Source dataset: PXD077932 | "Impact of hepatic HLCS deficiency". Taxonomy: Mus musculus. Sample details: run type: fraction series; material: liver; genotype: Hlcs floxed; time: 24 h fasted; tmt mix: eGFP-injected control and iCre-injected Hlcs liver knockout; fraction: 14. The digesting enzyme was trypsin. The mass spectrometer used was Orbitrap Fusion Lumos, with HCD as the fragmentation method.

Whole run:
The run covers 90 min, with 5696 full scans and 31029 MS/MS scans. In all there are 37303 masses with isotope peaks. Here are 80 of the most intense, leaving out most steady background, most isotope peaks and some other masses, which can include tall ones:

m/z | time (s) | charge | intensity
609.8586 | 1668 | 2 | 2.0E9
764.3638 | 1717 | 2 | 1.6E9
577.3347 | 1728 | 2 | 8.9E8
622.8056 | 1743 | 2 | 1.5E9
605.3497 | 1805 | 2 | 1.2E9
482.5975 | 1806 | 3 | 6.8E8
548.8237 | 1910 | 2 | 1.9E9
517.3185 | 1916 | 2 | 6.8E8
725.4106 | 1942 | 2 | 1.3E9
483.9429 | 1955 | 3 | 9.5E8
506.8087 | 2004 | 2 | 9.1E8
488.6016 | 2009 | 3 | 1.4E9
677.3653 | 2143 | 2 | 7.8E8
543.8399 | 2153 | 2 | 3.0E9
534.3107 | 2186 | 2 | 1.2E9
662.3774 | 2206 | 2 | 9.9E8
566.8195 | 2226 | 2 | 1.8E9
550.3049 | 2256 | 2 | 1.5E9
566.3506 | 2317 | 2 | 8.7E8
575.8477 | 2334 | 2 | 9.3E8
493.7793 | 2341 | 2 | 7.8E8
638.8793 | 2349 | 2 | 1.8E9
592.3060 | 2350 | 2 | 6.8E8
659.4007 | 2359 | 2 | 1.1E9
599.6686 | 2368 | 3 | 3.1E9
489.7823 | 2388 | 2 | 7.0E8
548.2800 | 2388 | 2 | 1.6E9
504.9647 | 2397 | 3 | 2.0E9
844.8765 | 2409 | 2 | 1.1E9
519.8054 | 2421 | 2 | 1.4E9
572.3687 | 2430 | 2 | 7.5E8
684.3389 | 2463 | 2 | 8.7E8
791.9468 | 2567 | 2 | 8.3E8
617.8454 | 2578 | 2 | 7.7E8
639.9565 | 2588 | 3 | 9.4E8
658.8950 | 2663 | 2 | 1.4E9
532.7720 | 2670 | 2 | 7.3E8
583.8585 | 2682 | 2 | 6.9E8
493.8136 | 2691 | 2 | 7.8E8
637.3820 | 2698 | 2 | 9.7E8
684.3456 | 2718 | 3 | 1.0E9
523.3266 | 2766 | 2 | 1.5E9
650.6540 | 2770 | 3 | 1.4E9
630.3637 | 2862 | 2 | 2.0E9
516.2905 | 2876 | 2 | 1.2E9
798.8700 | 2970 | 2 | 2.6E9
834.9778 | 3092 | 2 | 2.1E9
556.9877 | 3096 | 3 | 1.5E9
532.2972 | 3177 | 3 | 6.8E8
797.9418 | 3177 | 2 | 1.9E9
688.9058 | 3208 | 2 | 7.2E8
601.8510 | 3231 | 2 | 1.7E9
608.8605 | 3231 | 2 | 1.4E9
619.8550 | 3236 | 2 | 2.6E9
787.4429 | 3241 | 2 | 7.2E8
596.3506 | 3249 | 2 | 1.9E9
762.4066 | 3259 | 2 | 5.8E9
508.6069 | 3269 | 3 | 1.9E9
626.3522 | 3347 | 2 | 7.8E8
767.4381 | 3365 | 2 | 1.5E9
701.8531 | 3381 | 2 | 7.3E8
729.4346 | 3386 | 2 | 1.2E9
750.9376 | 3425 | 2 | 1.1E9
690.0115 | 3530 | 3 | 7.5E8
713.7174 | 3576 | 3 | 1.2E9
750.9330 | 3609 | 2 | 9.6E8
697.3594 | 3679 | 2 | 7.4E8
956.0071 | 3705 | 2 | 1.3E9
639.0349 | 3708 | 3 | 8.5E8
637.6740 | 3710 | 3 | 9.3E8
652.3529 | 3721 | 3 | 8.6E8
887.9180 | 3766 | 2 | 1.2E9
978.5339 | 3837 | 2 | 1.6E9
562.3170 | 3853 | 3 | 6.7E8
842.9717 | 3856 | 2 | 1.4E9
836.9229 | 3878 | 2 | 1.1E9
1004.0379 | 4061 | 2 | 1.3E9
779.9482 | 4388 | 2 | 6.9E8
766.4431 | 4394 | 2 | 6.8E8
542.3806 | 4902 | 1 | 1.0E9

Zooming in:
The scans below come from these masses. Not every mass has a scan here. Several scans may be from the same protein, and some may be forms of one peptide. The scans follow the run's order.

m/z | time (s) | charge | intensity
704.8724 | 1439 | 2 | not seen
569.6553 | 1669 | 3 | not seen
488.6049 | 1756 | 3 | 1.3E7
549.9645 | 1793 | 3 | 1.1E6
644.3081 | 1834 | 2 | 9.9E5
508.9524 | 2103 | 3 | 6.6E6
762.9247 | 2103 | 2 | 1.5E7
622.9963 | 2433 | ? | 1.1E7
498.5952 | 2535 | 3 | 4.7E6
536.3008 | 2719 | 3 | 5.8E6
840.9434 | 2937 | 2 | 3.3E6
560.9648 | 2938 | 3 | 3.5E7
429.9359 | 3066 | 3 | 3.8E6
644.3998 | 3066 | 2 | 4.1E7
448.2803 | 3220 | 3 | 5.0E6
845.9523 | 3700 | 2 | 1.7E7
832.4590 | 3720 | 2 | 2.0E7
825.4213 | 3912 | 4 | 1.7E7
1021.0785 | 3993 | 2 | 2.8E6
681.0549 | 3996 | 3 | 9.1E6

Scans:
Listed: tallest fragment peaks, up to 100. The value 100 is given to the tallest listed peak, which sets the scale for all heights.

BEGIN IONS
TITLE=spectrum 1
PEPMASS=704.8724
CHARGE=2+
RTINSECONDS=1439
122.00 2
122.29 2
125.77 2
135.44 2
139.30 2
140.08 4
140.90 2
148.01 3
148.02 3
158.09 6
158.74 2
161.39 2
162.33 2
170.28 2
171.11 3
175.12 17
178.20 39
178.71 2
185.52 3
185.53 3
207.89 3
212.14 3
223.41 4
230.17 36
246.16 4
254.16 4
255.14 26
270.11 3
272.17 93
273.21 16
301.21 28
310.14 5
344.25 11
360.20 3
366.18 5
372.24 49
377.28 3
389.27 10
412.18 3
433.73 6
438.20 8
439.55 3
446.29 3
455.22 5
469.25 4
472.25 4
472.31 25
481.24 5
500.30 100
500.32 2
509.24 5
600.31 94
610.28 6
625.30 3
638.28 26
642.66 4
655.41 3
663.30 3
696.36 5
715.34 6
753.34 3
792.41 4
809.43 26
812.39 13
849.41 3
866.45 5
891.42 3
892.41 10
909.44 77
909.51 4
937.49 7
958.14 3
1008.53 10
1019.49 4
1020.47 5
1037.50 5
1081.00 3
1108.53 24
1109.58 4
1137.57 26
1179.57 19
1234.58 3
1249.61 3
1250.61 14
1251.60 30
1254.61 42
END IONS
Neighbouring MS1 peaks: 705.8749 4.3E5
What each peak is:
- y1-NH3, 158.09
- y1, 175.12
- intact tag, 230.17
- y2-H2O, 254.16
- y2-NH3, 255.14
- int. PDG, 270.11
- y2, 272.17
- a1, 273.21
- b1, 301.21
- int. PPD, 310.14
- a2, 344.25
- b2, 372.24
- int. PDGAA, 412.18
- int. QPPD, 438.20
- y9 2+, 455.22
- y4, 472.25
- a3, 472.31
- b3, 500.30
- int. PPDGAA, 509.24
- y6, 600.31
- parent-NH3 2+, 696.36
- y7, 715.34
- b6-NH3, 792.41
- b6, 809.43
- y8, 812.39
- b7, 866.45
- y9-H2O, 891.42
- y9-NH3, 892.41
- y9, 909.44
- b8, 937.49
- b9, 1008.53
- y10-H2O, 1019.49
- y10-NH3, 1020.47
- y10, 1037.50
- y11, 1108.53
- a10, 1109.58
- b10, 1137.57
Peptide: (+229.16)-AAQPPDGAAEPR
Est. probability: 0.99
Protein: Breakpoint cluster region protein (Bcr, Q6PAJ1)

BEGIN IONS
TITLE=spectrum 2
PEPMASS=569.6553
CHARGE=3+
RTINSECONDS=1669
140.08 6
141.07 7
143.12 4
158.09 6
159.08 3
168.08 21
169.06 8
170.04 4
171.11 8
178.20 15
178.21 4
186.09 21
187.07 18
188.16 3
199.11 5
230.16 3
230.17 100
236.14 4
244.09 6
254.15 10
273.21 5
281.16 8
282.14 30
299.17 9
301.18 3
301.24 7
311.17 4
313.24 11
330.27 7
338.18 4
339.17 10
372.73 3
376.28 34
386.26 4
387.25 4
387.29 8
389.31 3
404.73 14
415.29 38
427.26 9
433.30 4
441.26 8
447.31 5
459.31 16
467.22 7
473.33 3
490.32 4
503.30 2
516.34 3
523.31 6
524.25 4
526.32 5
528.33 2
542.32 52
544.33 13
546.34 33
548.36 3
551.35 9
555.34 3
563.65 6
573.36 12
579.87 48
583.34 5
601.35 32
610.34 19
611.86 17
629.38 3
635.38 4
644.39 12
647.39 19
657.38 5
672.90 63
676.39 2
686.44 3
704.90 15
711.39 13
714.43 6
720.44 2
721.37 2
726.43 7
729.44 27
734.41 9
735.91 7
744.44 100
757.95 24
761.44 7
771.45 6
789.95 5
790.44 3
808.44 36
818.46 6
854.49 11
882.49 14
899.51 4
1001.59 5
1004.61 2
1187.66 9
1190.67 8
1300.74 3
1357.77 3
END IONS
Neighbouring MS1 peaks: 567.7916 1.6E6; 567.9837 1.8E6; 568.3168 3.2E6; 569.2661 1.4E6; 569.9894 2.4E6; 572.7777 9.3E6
What each peak is:
- a2, 158.09
- b2-H2O, 168.08
- b2-NH3, 169.06
- b2, 186.09
- intact tag, 230.17
- int. GEG, 244.09
- b3-H2O, 281.16
- b3-NH3, 282.14
- b3, 299.17
- b4-H2O, 338.18
- b4-NH3, 339.17
- y5-CH4SO 2+, 372.73
- y1, 376.28
- y5 2+, 404.73
- b7-H2O 2+, 441.26
- y2-CH4SO, 459.31
- b5-H2O, 467.22
- y2, 523.31
- b6-H2O, 524.25
- int. EGK(+229.16)-H2O, 526.32
- int. EGK(+229.16), 544.33
- y3-CH4SO, 546.34
- parent-H2O 3+, 563.65
- y7-CH4SO 2+, 579.87
- int. GEGK(+229.16), 601.35
- y3, 610.34
- y7 2+, 611.86
- y8-CH4SO 2+, 644.39
- y4-CH4SO, 647.39
- y9-CH4SO 2+, 672.90
- y8 2+, 676.39
- y9 2+, 704.90
- y4, 711.39
- y10-CH4SO 2+, 729.44
- y5-CH4SO, 744.44
- y11-CH4SO 2+, 757.95
- y10 2+, 761.44
- y11 2+, 789.95
- y5-H2O, 790.44
- y5, 808.44
- b7-NH3, 882.49
- b7, 899.51
Peptide: QGLGEGK(+229.16)PTSM(+15.99)K(+229.16)
Est. probability: 0.99
Protein: Cytochrome P450 3A13 (Cyp3a13, Q64464)

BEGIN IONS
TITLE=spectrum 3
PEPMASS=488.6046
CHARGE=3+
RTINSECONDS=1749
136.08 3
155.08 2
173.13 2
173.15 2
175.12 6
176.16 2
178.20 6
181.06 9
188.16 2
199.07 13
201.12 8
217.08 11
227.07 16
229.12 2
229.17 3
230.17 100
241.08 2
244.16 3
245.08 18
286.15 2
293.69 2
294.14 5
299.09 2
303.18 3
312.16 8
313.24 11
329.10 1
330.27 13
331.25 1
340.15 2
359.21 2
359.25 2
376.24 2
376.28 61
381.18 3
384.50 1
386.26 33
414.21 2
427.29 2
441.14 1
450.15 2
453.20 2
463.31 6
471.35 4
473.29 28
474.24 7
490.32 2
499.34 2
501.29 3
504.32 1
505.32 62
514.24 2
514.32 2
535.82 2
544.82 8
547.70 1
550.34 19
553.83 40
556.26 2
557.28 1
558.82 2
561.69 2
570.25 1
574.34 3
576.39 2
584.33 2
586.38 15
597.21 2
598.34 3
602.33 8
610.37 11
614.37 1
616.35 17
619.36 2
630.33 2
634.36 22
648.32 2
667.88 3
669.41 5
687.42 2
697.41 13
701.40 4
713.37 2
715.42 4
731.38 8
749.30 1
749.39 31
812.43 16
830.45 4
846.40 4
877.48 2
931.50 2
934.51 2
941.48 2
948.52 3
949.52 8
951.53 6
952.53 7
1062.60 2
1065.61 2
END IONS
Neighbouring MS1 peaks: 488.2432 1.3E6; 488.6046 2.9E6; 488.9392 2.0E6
What each peak is:
- int. DI-CO, 201.12
- a2, 217.08
- b2-H2O, 227.07
- int. DI, 229.12
- intact tag, 230.17
- y2-H2O 2+, 244.16
- b2, 245.08
- b3-H2O, 340.15
- y1-NH3, 359.25
- y1, 376.28
- int. IK(+229.16), 471.35
- int. K(+229.16)D, 473.29
- y2, 505.32
- y5-H2O 2+, 544.82
- y5 2+, 553.83
- int. K(+229.16)DE-H2O, 584.33
- int. DIK(+229.16), 586.38
- int. K(+229.16)DE, 602.33
- y6 2+, 610.37
- y3-H2O, 616.35
- y3, 634.36
- y7 2+, 667.88
- a4, 687.42
- b4-H2O, 697.41
- int. DIK(+229.16)D, 701.40
- b4, 715.42
- y4-H2O, 731.38
- y4, 749.39
- b5-H2O, 812.43
- b5, 830.45
- b6-H2O, 941.48
Peptide: EDIK(+229.16)DEEK(+229.16)
Est. probability: 0.99
Protein: Complement C5 (C5, P06684)

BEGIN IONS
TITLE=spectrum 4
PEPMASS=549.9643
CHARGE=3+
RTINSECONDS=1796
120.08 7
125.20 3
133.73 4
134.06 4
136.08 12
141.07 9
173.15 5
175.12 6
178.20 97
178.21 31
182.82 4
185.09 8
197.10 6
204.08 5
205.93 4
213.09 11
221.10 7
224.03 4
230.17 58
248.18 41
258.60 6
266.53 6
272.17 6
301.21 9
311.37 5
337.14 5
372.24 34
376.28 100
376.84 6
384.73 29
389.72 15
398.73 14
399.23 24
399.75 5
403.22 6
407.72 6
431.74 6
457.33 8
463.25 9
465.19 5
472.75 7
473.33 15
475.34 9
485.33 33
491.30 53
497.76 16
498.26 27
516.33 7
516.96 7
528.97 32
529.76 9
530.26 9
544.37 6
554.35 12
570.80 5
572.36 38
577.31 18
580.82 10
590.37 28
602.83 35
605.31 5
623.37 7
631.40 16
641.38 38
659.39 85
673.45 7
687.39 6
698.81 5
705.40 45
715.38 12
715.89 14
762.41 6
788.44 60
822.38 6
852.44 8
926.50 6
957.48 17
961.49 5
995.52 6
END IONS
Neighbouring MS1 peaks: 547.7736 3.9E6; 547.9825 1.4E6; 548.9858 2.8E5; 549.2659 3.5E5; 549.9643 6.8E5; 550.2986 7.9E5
What each peak is:
- intact tag, 230.17
- b1, 301.21
- b2, 372.24
- y1, 376.28
- b6-H2O 2+, 389.72
- b6 2+, 398.73
- a3, 457.33
- b3, 485.33
- y2, 491.30
- b8 2+, 529.76
- b8 2+ 13C, 530.26
- a4, 544.37
- b4-H2O, 554.35
- b4, 572.36
- y3, 590.37
- a5, 631.40
- b5-H2O, 641.38
- b5, 659.39
- y4-H2O, 687.39
- y4, 705.40
- y5-CH4SO, 788.44
- y5, 852.44
Peptide: (+229.16)-AAISSHM(+15.99)DVDK(+229.16)
Est. probability: 0.99
Protein: Aldehyde dehydrogenase 1A1 (Aldh1a1, P24549)

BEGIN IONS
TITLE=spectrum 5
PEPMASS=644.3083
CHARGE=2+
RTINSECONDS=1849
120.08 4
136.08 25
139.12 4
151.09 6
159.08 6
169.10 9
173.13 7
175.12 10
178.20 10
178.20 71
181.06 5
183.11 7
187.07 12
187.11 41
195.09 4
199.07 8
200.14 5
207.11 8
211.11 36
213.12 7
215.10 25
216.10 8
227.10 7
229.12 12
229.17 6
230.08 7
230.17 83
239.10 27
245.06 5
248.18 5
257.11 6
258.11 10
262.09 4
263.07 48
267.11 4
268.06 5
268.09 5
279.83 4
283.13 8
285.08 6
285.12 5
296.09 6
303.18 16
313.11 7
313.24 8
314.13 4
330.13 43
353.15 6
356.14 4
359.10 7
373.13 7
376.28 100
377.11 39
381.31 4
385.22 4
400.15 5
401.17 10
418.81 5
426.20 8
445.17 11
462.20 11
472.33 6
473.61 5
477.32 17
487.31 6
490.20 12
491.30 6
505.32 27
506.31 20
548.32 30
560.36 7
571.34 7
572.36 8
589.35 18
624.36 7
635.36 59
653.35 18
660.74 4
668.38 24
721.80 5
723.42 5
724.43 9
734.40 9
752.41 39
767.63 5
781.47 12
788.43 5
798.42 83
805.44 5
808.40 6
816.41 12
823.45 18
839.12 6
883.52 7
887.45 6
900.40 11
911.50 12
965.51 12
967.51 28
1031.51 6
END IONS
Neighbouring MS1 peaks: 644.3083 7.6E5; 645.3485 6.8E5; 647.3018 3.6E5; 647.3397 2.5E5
What each peak is:
- Imm-Y, 136.08
- b2-CH4SO, 199.07
- intact tag, 230.17
- b2-H2O, 245.06
- b2, 263.07
- b3-CH4SO, 313.11
- b3-H2O, 359.10
- y1, 376.28
- b3, 377.11
- b4-CH4SO, 426.20
- a4, 462.20
- b4, 490.20
- y2, 491.30
- y3, 548.32
- y4, 635.36
- y5, 798.42
- y6, 911.50
Peptide: M(+15.99)DNIYSGDK(+229.16)
Est. probability: 0.99
Protein: Apolipoprotein B-100 (Apob, E9Q414)

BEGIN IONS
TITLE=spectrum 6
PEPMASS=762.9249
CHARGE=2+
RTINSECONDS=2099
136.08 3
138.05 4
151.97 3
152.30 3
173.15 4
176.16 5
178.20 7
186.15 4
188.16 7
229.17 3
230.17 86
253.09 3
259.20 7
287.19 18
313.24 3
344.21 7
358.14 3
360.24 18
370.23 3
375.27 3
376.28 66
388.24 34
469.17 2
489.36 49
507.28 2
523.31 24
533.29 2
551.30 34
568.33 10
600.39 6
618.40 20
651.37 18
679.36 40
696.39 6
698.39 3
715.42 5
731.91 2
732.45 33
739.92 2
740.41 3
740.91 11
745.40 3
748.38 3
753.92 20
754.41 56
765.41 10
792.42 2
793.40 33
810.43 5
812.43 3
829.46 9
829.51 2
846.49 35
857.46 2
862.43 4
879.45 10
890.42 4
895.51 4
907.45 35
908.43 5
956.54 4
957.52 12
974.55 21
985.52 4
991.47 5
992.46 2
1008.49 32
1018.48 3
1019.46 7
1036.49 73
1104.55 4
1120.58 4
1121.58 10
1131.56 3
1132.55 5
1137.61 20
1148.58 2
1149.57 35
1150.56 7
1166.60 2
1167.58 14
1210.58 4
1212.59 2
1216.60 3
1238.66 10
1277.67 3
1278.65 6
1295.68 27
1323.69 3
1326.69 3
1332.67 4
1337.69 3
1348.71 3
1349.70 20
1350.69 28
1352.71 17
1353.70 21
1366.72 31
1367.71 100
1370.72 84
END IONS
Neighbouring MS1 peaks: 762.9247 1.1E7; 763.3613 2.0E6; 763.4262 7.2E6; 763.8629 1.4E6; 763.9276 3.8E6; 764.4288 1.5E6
What each peak is:
- Imm-Y, 136.08
- intact tag, 230.17
- a1, 259.20
- b1, 287.19
- int. NNE, 358.14
- a2, 360.24
- b2-H2O, 370.23
- y1, 376.28
- b2, 388.24
- y2, 489.36
- a3, 523.31
- b3-H2O, 533.29
- b3, 551.30
- y3-H2O, 600.39
- y3, 618.40
- a4, 651.37
- b4, 679.36
- y4-NH3, 715.42
- y4, 732.45
- parent-H2O 2+, 753.92
- parent-NH3 2+, 754.41
- a5, 765.41
- b5, 793.40
- y5-NH3, 829.46
- y5, 846.49
- a6, 879.45
- b6-NH3, 890.42
- b6, 907.45
- y6-H2O, 956.54
- y6-NH3, 957.52
- y6, 974.55
- a7, 1008.49
- b7-H2O, 1018.48
- b7-NH3, 1019.46
- b7, 1036.49
- y7-NH3, 1120.58
- a8, 1121.58
- b8-H2O, 1131.56
- b8-NH3, 1132.55
- y7, 1137.61
- b8, 1149.57
- y8, 1238.66
Peptide: (+229.16)-GTYQNNELK(+229.16)
Est. probability: 0.99
Protein: Apolipoprotein B-100 (Apob, E9Q414)

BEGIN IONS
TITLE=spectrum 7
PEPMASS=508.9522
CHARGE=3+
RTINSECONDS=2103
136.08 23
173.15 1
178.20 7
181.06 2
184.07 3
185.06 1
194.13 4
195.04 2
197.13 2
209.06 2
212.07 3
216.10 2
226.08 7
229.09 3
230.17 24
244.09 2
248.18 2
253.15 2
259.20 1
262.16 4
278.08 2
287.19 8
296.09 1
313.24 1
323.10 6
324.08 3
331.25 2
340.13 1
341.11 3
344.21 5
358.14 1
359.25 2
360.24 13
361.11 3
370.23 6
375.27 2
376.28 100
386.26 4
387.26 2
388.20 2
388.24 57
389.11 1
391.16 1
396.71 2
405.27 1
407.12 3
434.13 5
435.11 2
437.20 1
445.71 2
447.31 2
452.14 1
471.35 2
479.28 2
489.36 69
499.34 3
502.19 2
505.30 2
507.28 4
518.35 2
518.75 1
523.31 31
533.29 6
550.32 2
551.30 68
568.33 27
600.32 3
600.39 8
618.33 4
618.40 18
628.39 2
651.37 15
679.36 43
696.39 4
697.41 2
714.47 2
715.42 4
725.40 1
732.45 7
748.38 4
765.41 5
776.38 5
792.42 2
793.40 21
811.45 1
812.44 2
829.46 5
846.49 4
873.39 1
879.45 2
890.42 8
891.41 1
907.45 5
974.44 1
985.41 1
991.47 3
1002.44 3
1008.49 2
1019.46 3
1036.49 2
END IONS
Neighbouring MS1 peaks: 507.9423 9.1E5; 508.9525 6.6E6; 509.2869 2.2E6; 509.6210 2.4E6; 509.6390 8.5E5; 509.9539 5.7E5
Same neutral mass as scan 6, in a different charge state and at about the same time. Shared peaks include that scan's b5, b6, b7, y1, y2, y3, y4 and y5.
What each peak is:
- Imm-Y, 136.08
- int. NE-CO, 216.10
- int. NE-H2O, 226.08
- int. NN, 229.09
- intact tag, 230.17
- int. NE, 244.09
- a1, 259.20
- b1, 287.19
- int. NNE-H2O, 340.13
- int. NNE, 358.14
- y1-NH3, 359.25
- a2, 360.24
- b2-H2O, 370.23
- y1, 376.28
- b2, 388.24
- y2-H2O, 471.35
- y2, 489.36
- a3, 523.31
- b3-H2O, 533.29
- b3, 551.30
- y3-H2O, 600.39
- y3, 618.40
- a4, 651.37
- b4, 679.36
- y4-NH3, 715.42
- y4, 732.45
- a5, 765.41
- b5-NH3, 776.38
- b5, 793.40
- y5-NH3, 829.46
- y5, 846.49
- a6, 879.45
- b6-NH3, 890.42
- b6, 907.45
- a7, 1008.49
- b7-NH3, 1019.46
- b7, 1036.49
Peptide: (+229.16)-GTYQNNELK(+229.16)
Est. probability: 0.99
Protein: Apolipoprotein B-100 (Apob, E9Q414)

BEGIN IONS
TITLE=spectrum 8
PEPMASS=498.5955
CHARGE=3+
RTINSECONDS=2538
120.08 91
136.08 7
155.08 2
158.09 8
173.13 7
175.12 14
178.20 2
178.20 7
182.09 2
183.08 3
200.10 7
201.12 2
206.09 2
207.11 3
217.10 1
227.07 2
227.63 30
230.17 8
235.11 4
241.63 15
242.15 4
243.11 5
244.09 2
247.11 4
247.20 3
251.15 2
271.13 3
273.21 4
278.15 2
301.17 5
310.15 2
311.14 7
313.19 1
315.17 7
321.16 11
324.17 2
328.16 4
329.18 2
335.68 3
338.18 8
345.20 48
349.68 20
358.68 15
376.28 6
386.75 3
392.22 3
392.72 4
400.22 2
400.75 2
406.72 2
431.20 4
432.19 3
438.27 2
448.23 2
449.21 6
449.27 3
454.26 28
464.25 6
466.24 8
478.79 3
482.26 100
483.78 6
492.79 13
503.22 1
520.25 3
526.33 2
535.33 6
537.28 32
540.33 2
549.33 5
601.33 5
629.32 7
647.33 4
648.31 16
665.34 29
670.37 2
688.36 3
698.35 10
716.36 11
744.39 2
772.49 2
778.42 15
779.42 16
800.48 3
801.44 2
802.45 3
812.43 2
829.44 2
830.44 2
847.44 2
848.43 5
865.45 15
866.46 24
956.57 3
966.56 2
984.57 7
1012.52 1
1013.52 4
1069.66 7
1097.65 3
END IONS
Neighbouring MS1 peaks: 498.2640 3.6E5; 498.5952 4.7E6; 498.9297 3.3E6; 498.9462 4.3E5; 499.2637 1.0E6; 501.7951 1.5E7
What each peak is:
- Imm-F, 120.08
- Imm-Y, 136.08
- y1-NH3, 158.09
- int. SL-CO, 173.13
- y1, 175.12
- int. QA, 200.10
- int. SL, 201.12
- int. FS-CO, 207.11
- int. FS-H2O, 217.10
- intact tag, 230.17
- int. FS, 235.11
- b2 2+, 241.63
- int. LQ, 242.15
- int. LQA, 313.19
- b3 2+, 315.17
- y2-NH3, 321.16
- int. QAQ, 328.16
- int. SLQ, 329.18
- y2, 338.18
- b1, 345.20
- b4-H2O 2+, 349.68
- b4 2+, 358.68
- int. SLQA, 400.22
- y3-H2O, 448.23
- y3-NH3, 449.21
- a2, 454.26
- b2-H2O, 464.25
- y3, 466.24
- b2, 482.26
- y4-NH3, 520.25
- y4, 537.28
- a3, 601.33
- b3, 629.32
- y5-NH3, 648.31
- y5, 665.34
- a4, 688.36
- b4-H2O, 698.35
- b4, 716.36
- y6, 778.42
- a5, 801.44
- b5, 829.44
- y7-H2O, 847.44
- y7-NH3, 848.43
- y7, 865.45
- y8, 1012.52
Peptide: (+229.16)-DHFSLQAQYR
Est. probability: 0.99
Protein: Apolipoprotein B-100 (Apob, E9Q414)

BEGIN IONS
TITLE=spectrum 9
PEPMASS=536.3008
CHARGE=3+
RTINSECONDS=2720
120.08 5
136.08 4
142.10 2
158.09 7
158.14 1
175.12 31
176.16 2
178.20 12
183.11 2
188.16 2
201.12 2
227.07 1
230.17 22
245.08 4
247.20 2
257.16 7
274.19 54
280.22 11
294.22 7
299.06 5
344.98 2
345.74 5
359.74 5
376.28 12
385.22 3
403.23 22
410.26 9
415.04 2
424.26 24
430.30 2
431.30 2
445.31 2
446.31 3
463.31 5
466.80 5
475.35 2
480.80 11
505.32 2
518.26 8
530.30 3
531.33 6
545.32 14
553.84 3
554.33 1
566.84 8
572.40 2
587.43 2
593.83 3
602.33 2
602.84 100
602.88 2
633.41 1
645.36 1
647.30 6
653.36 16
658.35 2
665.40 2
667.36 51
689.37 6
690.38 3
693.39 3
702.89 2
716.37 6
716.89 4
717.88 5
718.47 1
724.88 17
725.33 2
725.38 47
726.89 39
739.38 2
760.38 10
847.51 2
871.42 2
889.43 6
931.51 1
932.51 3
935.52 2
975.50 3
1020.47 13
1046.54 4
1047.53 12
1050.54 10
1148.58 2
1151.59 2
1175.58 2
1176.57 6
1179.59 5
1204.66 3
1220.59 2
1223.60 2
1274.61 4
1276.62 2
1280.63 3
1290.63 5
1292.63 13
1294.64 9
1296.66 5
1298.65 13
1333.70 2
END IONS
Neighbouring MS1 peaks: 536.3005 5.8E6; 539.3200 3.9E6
What each peak is:
- y1-NH3, 158.09
- y1, 175.12
- int. ED-H2O, 227.07
- intact tag, 230.17
- int. ED, 245.08
- y2-NH3, 257.16
- y2, 274.19
- b1 2+, 294.22
- b2 2+, 359.74
- y3-H2O, 385.22
- y3, 403.23
- b3 2+, 424.26
- b4 2+, 480.80
- y4, 518.26
- parent-H2O 3+, 530.30
- b5 2+, 545.32
- b1, 587.43
- b6-H2O 2+, 593.83
- b6 2+, 602.84
- y5, 647.30
- b7-H2O 2+, 658.35
- b7 2+, 667.36
- b8 2+, 716.89
- b2, 718.47
- y6, 760.38
- b3, 847.51
- y7-H2O, 871.42
- y7, 889.43
- y8, 1020.47
- b6, 1204.66
- b7, 1333.70
Peptide: (+229.16)-K(+229.16)MELEDEVR
Est. probability: 0.99
Protein: Apolipoprotein B-100 (Apob, E9Q414)

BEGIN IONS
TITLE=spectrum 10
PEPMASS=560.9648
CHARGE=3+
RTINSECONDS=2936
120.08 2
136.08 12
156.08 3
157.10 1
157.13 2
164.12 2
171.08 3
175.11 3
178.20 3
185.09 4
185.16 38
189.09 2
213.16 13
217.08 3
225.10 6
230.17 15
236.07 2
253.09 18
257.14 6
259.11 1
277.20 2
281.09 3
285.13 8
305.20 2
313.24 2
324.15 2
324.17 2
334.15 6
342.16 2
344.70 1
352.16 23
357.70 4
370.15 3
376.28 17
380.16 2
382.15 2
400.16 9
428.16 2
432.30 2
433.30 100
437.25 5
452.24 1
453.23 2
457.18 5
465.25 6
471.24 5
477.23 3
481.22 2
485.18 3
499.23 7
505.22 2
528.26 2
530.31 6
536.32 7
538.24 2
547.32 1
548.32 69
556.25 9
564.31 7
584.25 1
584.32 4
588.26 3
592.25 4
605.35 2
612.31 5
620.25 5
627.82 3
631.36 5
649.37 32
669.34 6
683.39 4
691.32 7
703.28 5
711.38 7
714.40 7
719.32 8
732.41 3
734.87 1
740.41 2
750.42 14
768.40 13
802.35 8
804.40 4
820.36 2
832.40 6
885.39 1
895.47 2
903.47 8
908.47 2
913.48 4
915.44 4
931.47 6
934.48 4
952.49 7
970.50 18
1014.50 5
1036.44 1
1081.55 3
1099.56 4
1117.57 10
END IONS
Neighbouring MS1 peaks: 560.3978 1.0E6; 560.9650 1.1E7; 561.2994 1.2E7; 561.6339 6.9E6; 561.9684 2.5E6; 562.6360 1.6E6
What each peak is:
- Imm-F, 120.08
- Imm-Y, 136.08
- a2, 185.16
- int. TD-CO, 189.09
- b2, 213.16
- int. TD, 217.08
- int. DH-CO, 225.10
- intact tag, 230.17
- int. DH, 253.09
- int. HF-CO, 257.14
- int. HF, 285.13
- int. HFG, 342.16
- int. VDH, 352.16
- y1, 376.28
- int. DHF, 400.16
- y2, 433.30
- int. DHFG, 457.18
- int. LVDH, 465.25
- int. VDHF, 499.23
- int. HFGY, 505.22
- y3-H2O, 530.31
- a5, 536.32
- y3, 548.32
- b5, 564.31
- y9 2+, 627.82
- y4-H2O, 631.36
- y4, 649.37
- a6, 683.39
- b6, 711.38
- y5-H2O, 732.41
- y11 2+, 734.87
- a7, 740.41
- y5, 750.42
- b7, 768.40
- y6-H2O, 895.47
- a8, 903.47
- y6, 913.48
- b8, 931.47
- y7-H2O, 952.49
- y7, 970.50
- b9-H2O, 1014.50
- y8-H2O, 1099.56
- y8, 1117.57
Peptide: VLVDHFGYTTDGK(+229.16)
Est. probability: 0.99
Protein: Apolipoprotein B-100 (Apob, E9Q414)

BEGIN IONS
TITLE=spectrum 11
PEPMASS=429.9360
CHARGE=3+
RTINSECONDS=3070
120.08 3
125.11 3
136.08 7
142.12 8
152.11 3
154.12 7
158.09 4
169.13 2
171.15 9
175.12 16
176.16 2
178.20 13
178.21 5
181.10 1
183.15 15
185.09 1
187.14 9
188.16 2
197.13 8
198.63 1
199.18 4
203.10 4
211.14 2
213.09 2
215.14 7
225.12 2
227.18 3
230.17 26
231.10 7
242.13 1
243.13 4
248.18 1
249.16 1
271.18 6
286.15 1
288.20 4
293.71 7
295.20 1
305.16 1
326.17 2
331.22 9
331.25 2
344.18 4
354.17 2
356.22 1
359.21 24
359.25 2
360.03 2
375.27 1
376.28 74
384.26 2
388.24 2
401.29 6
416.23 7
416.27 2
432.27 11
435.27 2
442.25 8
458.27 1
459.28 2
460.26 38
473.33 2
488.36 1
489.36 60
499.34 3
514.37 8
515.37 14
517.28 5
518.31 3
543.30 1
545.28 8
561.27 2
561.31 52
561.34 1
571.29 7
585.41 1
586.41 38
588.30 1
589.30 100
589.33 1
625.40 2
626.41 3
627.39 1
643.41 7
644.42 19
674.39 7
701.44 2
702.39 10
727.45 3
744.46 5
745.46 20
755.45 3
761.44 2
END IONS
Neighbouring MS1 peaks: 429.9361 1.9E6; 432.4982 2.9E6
What each peak is:
- int. IP-CO, 183.15
- int. TE-CO, 203.10
- int. IP, 211.14
- int. TE-H2O, 213.09
- int. EI-CO, 215.14
- int. EI-H2O, 225.12
- intact tag, 230.17
- int. TE, 231.10
- int. EI, 243.13
- y3 2+, 293.71
- int. TEI-H2O, 326.17
- a1, 331.22
- int. TEI, 344.18
- b1, 359.21
- y1-NH3, 359.25
- y1, 376.28
- a2, 432.27
- b2-H2O, 442.25
- b2, 460.26
- y2, 489.36
- a3, 561.31
- b3-H2O, 571.29
- y3, 586.41
- b3, 589.30
- a4, 674.39
- b4, 702.39
Peptide: (+229.16)-ETEIPLK(+229.16)
Est. probability: 0.98
Protein: Cytochrome P450 3A13 (Cyp3a13, Q64464)

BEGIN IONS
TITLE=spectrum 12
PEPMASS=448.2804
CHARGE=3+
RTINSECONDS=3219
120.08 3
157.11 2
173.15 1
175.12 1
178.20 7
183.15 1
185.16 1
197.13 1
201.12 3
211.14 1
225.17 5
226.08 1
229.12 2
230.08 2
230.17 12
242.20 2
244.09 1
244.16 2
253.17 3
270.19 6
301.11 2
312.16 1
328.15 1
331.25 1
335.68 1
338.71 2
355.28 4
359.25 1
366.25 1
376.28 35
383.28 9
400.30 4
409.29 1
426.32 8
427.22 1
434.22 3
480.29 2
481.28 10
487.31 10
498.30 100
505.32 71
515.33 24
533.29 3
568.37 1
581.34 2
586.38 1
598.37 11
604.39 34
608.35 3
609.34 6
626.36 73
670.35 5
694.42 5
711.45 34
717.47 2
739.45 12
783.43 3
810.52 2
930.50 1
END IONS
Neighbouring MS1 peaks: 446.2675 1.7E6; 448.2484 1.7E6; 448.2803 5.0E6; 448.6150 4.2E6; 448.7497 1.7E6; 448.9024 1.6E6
What each peak is:
- int. LD-CO, 201.12
- int. LD, 229.12
- intact tag, 230.17
- a2, 242.20
- int. DQ, 244.09
- y2-H2O 2+, 244.16
- y2 2+, 253.17
- b2, 270.19
- a3, 355.28
- y1-NH3, 359.25
- b3-NH3, 366.25
- y1, 376.28
- b3, 383.28
- b4-H2O, 480.29
- b4-NH3, 481.28
- y2-H2O, 487.31
- b4, 498.30
- y2, 505.32
- y3-H2O, 586.38
- a5, 598.37
- y3, 604.39
- b5-H2O, 608.35
- b5-NH3, 609.34
- b5, 626.36
- a6, 711.45
- y4, 717.47
- b6, 739.45
Peptide: RLLDQIVEK(+229.16)
Est. probability: 0.99
Protein: Far upstream element-binding protein 1 (Fubp1, Q91WJ8)

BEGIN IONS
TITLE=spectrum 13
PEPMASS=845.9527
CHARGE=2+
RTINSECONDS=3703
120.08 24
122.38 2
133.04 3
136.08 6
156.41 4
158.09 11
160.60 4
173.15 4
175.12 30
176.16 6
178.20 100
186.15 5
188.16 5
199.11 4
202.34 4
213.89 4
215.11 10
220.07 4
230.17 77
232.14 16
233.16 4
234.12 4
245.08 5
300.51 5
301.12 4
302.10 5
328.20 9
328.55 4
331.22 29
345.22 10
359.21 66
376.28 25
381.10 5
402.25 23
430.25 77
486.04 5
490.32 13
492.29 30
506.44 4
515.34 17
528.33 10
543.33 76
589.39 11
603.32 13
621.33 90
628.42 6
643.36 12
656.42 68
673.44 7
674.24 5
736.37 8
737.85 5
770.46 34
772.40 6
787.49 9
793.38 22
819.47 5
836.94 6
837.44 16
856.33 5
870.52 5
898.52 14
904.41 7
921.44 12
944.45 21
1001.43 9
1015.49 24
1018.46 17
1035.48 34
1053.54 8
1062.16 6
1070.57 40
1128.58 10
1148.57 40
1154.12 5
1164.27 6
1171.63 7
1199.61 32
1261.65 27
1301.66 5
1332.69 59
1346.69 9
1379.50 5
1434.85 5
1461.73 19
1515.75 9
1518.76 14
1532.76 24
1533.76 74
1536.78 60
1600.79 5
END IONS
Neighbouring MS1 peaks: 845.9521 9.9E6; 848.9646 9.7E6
What each peak is:
- Imm-F, 120.08
- y1-NH3, 158.09
- y1, 175.12
- y2-NH3, 215.11
- intact tag, 230.17
- y2, 232.14
- int. DE, 245.08
- int. QGD, 301.12
- int. GDE, 302.10
- y3-NH3, 328.20
- a1, 331.22
- y3, 345.22
- b1, 359.21
- a2, 402.25
- b2, 430.25
- y4, 492.29
- a3, 515.34
- b3, 543.33
- y5-H2O, 603.32
- y5, 621.33
- a4, 628.42
- b4, 656.42
- y6, 736.37
- b5, 770.46
- y7, 793.38
- parent-H2O 2+, 836.94
- parent-NH3 2+, 837.44
- b6, 898.52
- y8-NH3, 904.41
- y8, 921.44
- y9-NH3, 1018.46
- y9, 1035.48
- b8-NH3, 1053.54
- b8, 1070.57
- y10, 1148.57
- b9, 1199.61
- y11, 1261.65
- y12, 1332.69
- b10, 1346.69
Peptide: (+229.16)-EALLNQGDEFLGR
Est. probability: 0.99
Protein: Cytochrome P450 2C44 (Cyp2c23, E9Q5K4)

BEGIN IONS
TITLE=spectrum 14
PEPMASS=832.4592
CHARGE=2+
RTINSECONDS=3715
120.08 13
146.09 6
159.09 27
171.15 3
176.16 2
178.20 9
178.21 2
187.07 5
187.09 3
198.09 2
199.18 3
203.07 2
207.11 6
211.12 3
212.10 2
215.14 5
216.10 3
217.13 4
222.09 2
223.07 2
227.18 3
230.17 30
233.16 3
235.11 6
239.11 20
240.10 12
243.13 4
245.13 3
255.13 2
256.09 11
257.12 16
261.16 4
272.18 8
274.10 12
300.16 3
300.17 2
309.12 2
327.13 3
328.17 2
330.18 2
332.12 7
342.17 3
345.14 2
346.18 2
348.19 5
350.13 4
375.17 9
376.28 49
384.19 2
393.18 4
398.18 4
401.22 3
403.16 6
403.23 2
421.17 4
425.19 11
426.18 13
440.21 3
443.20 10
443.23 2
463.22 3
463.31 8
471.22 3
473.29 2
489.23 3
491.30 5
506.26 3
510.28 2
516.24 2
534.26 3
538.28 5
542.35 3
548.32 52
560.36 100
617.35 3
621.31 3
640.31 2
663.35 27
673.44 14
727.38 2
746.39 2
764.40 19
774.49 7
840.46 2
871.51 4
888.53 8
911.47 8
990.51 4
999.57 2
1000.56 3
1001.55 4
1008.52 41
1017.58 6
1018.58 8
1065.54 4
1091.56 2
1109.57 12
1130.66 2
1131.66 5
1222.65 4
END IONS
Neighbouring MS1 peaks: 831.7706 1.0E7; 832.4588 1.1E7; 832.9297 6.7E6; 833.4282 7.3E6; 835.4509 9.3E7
What each peak is:
- Imm-F, 120.08
- b2, 187.07
- intact tag, 230.17
- b3-H2O, 256.09
- b3, 274.10
- int. ENT-H2O, 327.13
- int. SFL-H2O, 330.18
- int. DSF-H2O, 332.12
- int. ENT, 345.14
- int. SFL, 348.19
- int. DSF, 350.13
- y1, 376.28
- a4, 393.18
- b4-H2O, 403.16
- b4, 421.17
- int. DSFL, 463.22
- y2, 463.31
- a5, 506.26
- b5-H2O, 516.24
- b5, 534.26
- y3-H2O, 542.35
- y3, 560.36
- y4, 673.44
- y5, 774.49
- y6-NH3, 871.51
- y6, 888.53
- y7-H2O, 999.57
- y7-NH3, 1000.56
- y7, 1017.58
- y8, 1130.66
Peptide: ADSFLLENTLPSK(+229.16)
Est. probability: 0.99
Protein: Complement C5 (C5, P06684)

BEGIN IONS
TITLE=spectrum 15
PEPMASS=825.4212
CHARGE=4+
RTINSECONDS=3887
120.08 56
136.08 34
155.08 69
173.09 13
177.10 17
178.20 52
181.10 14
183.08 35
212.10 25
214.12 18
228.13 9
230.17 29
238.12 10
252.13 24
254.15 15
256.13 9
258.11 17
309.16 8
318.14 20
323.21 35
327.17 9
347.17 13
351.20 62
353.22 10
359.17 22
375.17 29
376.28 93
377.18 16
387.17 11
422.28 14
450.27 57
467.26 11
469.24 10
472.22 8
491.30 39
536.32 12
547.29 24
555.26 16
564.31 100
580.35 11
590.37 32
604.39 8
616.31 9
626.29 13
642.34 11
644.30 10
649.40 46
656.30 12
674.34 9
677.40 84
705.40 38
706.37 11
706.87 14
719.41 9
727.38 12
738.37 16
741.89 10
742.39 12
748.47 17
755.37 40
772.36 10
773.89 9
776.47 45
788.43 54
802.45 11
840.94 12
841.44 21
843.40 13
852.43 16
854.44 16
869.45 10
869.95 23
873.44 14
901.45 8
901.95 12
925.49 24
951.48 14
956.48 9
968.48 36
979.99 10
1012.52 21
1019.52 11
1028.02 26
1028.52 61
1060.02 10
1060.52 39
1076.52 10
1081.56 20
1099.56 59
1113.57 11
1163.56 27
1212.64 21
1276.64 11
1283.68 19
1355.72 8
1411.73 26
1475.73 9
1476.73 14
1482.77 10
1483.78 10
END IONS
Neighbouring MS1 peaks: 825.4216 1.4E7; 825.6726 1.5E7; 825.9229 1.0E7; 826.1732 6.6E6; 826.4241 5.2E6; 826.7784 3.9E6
Compared with scan 4, this peptide measures about 1650.78 Da heavier. The peaks in common include scan 4's y1, y2, y3, y4 and y5.
What each peak is:
- Imm-F, 120.08
- Imm-Y, 136.08
- a2, 173.09
- b2-H2O, 183.08
- intact tag, 230.17
- int. GPT-H2O, 238.12
- int. PPG, 252.13
- int. PGV, 254.15
- int. GPT, 256.13
- b3, 258.11
- int. PGY, 318.14
- int. GPTA, 327.17
- int. PPGV, 351.20
- int. PGVV, 353.22
- int. PGYG, 375.17
- y1, 376.28
- b4-H2O, 387.17
- int. PPGVV, 450.27
- int. PGVVN, 467.26
- int. PTAGAA, 469.24
- int. PGYGP, 472.22
- y2, 491.30
- int. PPGVVN, 564.31
- int. PGVVNI, 580.35
- y3, 590.37
- y10-CH4SO 2+, 642.34
- b7, 656.30
- y10 2+, 674.34
- y4, 705.40
- y12-CH4SO 2+, 706.37
- y12-CH4SO 2+ 13C, 706.87
- a8, 727.38
- y12 2+, 738.37
- y13-CH4SO 2+, 741.89
- y13-CH4SO 2+ 13C, 742.39
- b8, 755.37
- y13 2+, 773.89
- y5-CH4SO, 788.43
- y5, 852.43
- b9, 854.44
- y16-CH4SO 2+, 869.45
- y16 2+, 901.45
- y16 2+ 13C, 901.95
- y6-CH4SO, 925.49
- b10, 968.48
- y7-CH4SO, 1012.52
- y19-CH4SO 2+, 1028.02
- y19-CH4SO 2+ 13C, 1028.52
- y19 2+, 1060.02
- y7, 1076.52
- b11, 1081.56
- y8-CH4SO, 1099.56
- y8, 1163.56
- y9-CH4SO, 1212.64
- y9, 1276.64
- y10-CH4SO, 1283.68
- y12-CH4SO, 1411.73
- y12, 1475.73
- y12 13C, 1476.73
- y13-CH4SO, 1482.77
- y13-CH4SO 13C, 1483.78
Peptide: EAGFPPGVVNIVPGYGPTAGAAISSHM(+15.99)DVDK(+229.16)
Est. probability: 0.99
Protein: Aldehyde dehydrogenase 1A1 (Aldh1a1, P24549)

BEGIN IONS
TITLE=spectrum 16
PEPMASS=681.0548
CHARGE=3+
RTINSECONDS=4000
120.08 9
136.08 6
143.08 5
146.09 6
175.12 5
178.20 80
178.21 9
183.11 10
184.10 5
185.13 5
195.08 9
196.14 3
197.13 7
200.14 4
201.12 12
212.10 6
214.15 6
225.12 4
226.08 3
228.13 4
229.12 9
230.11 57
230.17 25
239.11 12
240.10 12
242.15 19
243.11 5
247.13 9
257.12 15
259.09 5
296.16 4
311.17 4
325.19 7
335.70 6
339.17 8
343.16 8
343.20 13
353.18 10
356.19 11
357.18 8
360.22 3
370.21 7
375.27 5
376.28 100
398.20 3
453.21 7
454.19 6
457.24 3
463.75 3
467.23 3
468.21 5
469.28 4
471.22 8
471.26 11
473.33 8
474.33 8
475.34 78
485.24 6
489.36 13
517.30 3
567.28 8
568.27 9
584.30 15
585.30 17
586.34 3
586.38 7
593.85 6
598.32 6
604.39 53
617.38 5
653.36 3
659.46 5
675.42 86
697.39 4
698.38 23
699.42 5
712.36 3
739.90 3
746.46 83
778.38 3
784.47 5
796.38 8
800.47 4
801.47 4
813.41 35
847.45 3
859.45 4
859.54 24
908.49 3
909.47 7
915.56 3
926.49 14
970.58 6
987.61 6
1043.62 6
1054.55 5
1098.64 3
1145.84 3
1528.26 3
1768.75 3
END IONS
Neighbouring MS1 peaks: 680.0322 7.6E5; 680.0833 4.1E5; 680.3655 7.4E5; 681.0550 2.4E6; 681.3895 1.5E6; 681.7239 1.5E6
What each peak is:
- int. AA, 143.08
- int. LA, 185.13
- int. NI-CO, 200.14
- int. ID-CO, 201.12
- b2-H2O, 212.10
- int. QI-CO, 214.15
- int. NI, 228.13
- int. ID, 229.12
- b2, 230.11
- intact tag, 230.17
- int. QI, 242.15
- int. QN, 243.11
- int. QQ, 257.12
- b3-H2O, 325.19
- int. NID, 343.16
- b3, 343.20
- int. IQN, 356.19
- int. DIQ, 357.18
- int. QIQ, 370.21
- y1, 376.28
- int. IQNI, 469.28
- int. QNID, 471.22
- b4, 471.26
- y2, 475.34
- int. DIQQ, 485.24
- b5-NH3, 568.27
- b5, 585.30
- y3-H2O, 586.38
- y3, 604.39
- y4, 675.42
- b6, 698.38
- y5, 746.46
- b7-NH3, 796.38
- b7, 813.41
- y6, 859.54
- b8-H2O, 908.49
- b8-NH3, 909.47
- b8, 926.49
- y7-NH3, 970.58
- y7, 987.61
- b9, 1054.55
- y8-NH3, 1098.64
Peptide: TQIQNIDIQQLAAEVK(+229.16)
Est. probability: 0.99
Protein: Apolipoprotein B-100 (Apob, E9Q414)

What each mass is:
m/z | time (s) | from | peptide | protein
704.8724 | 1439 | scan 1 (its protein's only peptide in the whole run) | (+229.16)-AAQPPDGAAEPR | Bcr (rests on one peptide)
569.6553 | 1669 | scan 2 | QGLGEGK(+229.16)PTSM(+15.99)K(+229.16) | Cyp3a13
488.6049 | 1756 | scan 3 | EDIK(+229.16)DEEK(+229.16) | C5
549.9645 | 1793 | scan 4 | (+229.16)-AAISSHM(+15.99)DVDK(+229.16) | Aldh1a1
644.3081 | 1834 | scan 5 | M(+15.99)DNIYSGDK(+229.16) | Apob
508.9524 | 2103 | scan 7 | (+229.16)-GTYQNNELK(+229.16) | Apob
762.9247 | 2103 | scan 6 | (+229.16)-GTYQNNELK(+229.16) | Apob
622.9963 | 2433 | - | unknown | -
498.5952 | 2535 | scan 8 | (+229.16)-DHFSLQAQYR | Apob
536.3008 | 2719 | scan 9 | (+229.16)-K(+229.16)MELEDEVR | Apob
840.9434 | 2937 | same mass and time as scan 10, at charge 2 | VLVDHFGYTTDGK(+229.16) | Apob
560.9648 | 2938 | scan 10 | VLVDHFGYTTDGK(+229.16) | Apob
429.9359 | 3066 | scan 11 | (+229.16)-ETEIPLK(+229.16) | Cyp3a13
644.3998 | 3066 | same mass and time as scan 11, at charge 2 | (+229.16)-ETEIPLK(+229.16) | Cyp3a13
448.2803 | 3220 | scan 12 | RLLDQIVEK(+229.16) | Fubp1
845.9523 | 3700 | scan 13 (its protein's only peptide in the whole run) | (+229.16)-EALLNQGDEFLGR | Cyp2c23 (rests on one peptide)
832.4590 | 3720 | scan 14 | ADSFLLENTLPSK(+229.16) | C5
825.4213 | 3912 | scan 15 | EAGFPPGVVNIVPGYGPTAGAAISSHM(+15.99)DVDK(+229.16) | Aldh1a1
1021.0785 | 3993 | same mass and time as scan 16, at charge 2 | TQIQNIDIQQLAAEVK(+229.16) | Apob
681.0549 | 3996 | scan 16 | TQIQNIDIQQLAAEVK(+229.16) | Apob

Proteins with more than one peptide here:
- Scans 2 and 11: 2 peptides of Cytochrome P450 3A13 (Cyp3a13, Q64464). These scans cover residues 162-173 and 470-476 of its 503 residues.
- Scans 3 and 14: 2 peptides of Complement C5 (C5, P06684). These scans cover residues 273-280 and 1175-1187 of its 1680 residues.
- Scans 4 and 15: 2 peptides of Aldehyde dehydrogenase 1A1 (Aldh1a1, P24549). These scans cover residues 211-241 of its 501 residues.
- Scans 5, 6, 7, 8, 9, 10 and 16: 6 peptides of Apolipoprotein B-100 (Apob, E9Q414). These scans cover residues 533-541, 733-745, 1381-1390, 1770-1778, 1829-1837 and 2270-2285 of its 4505 residues.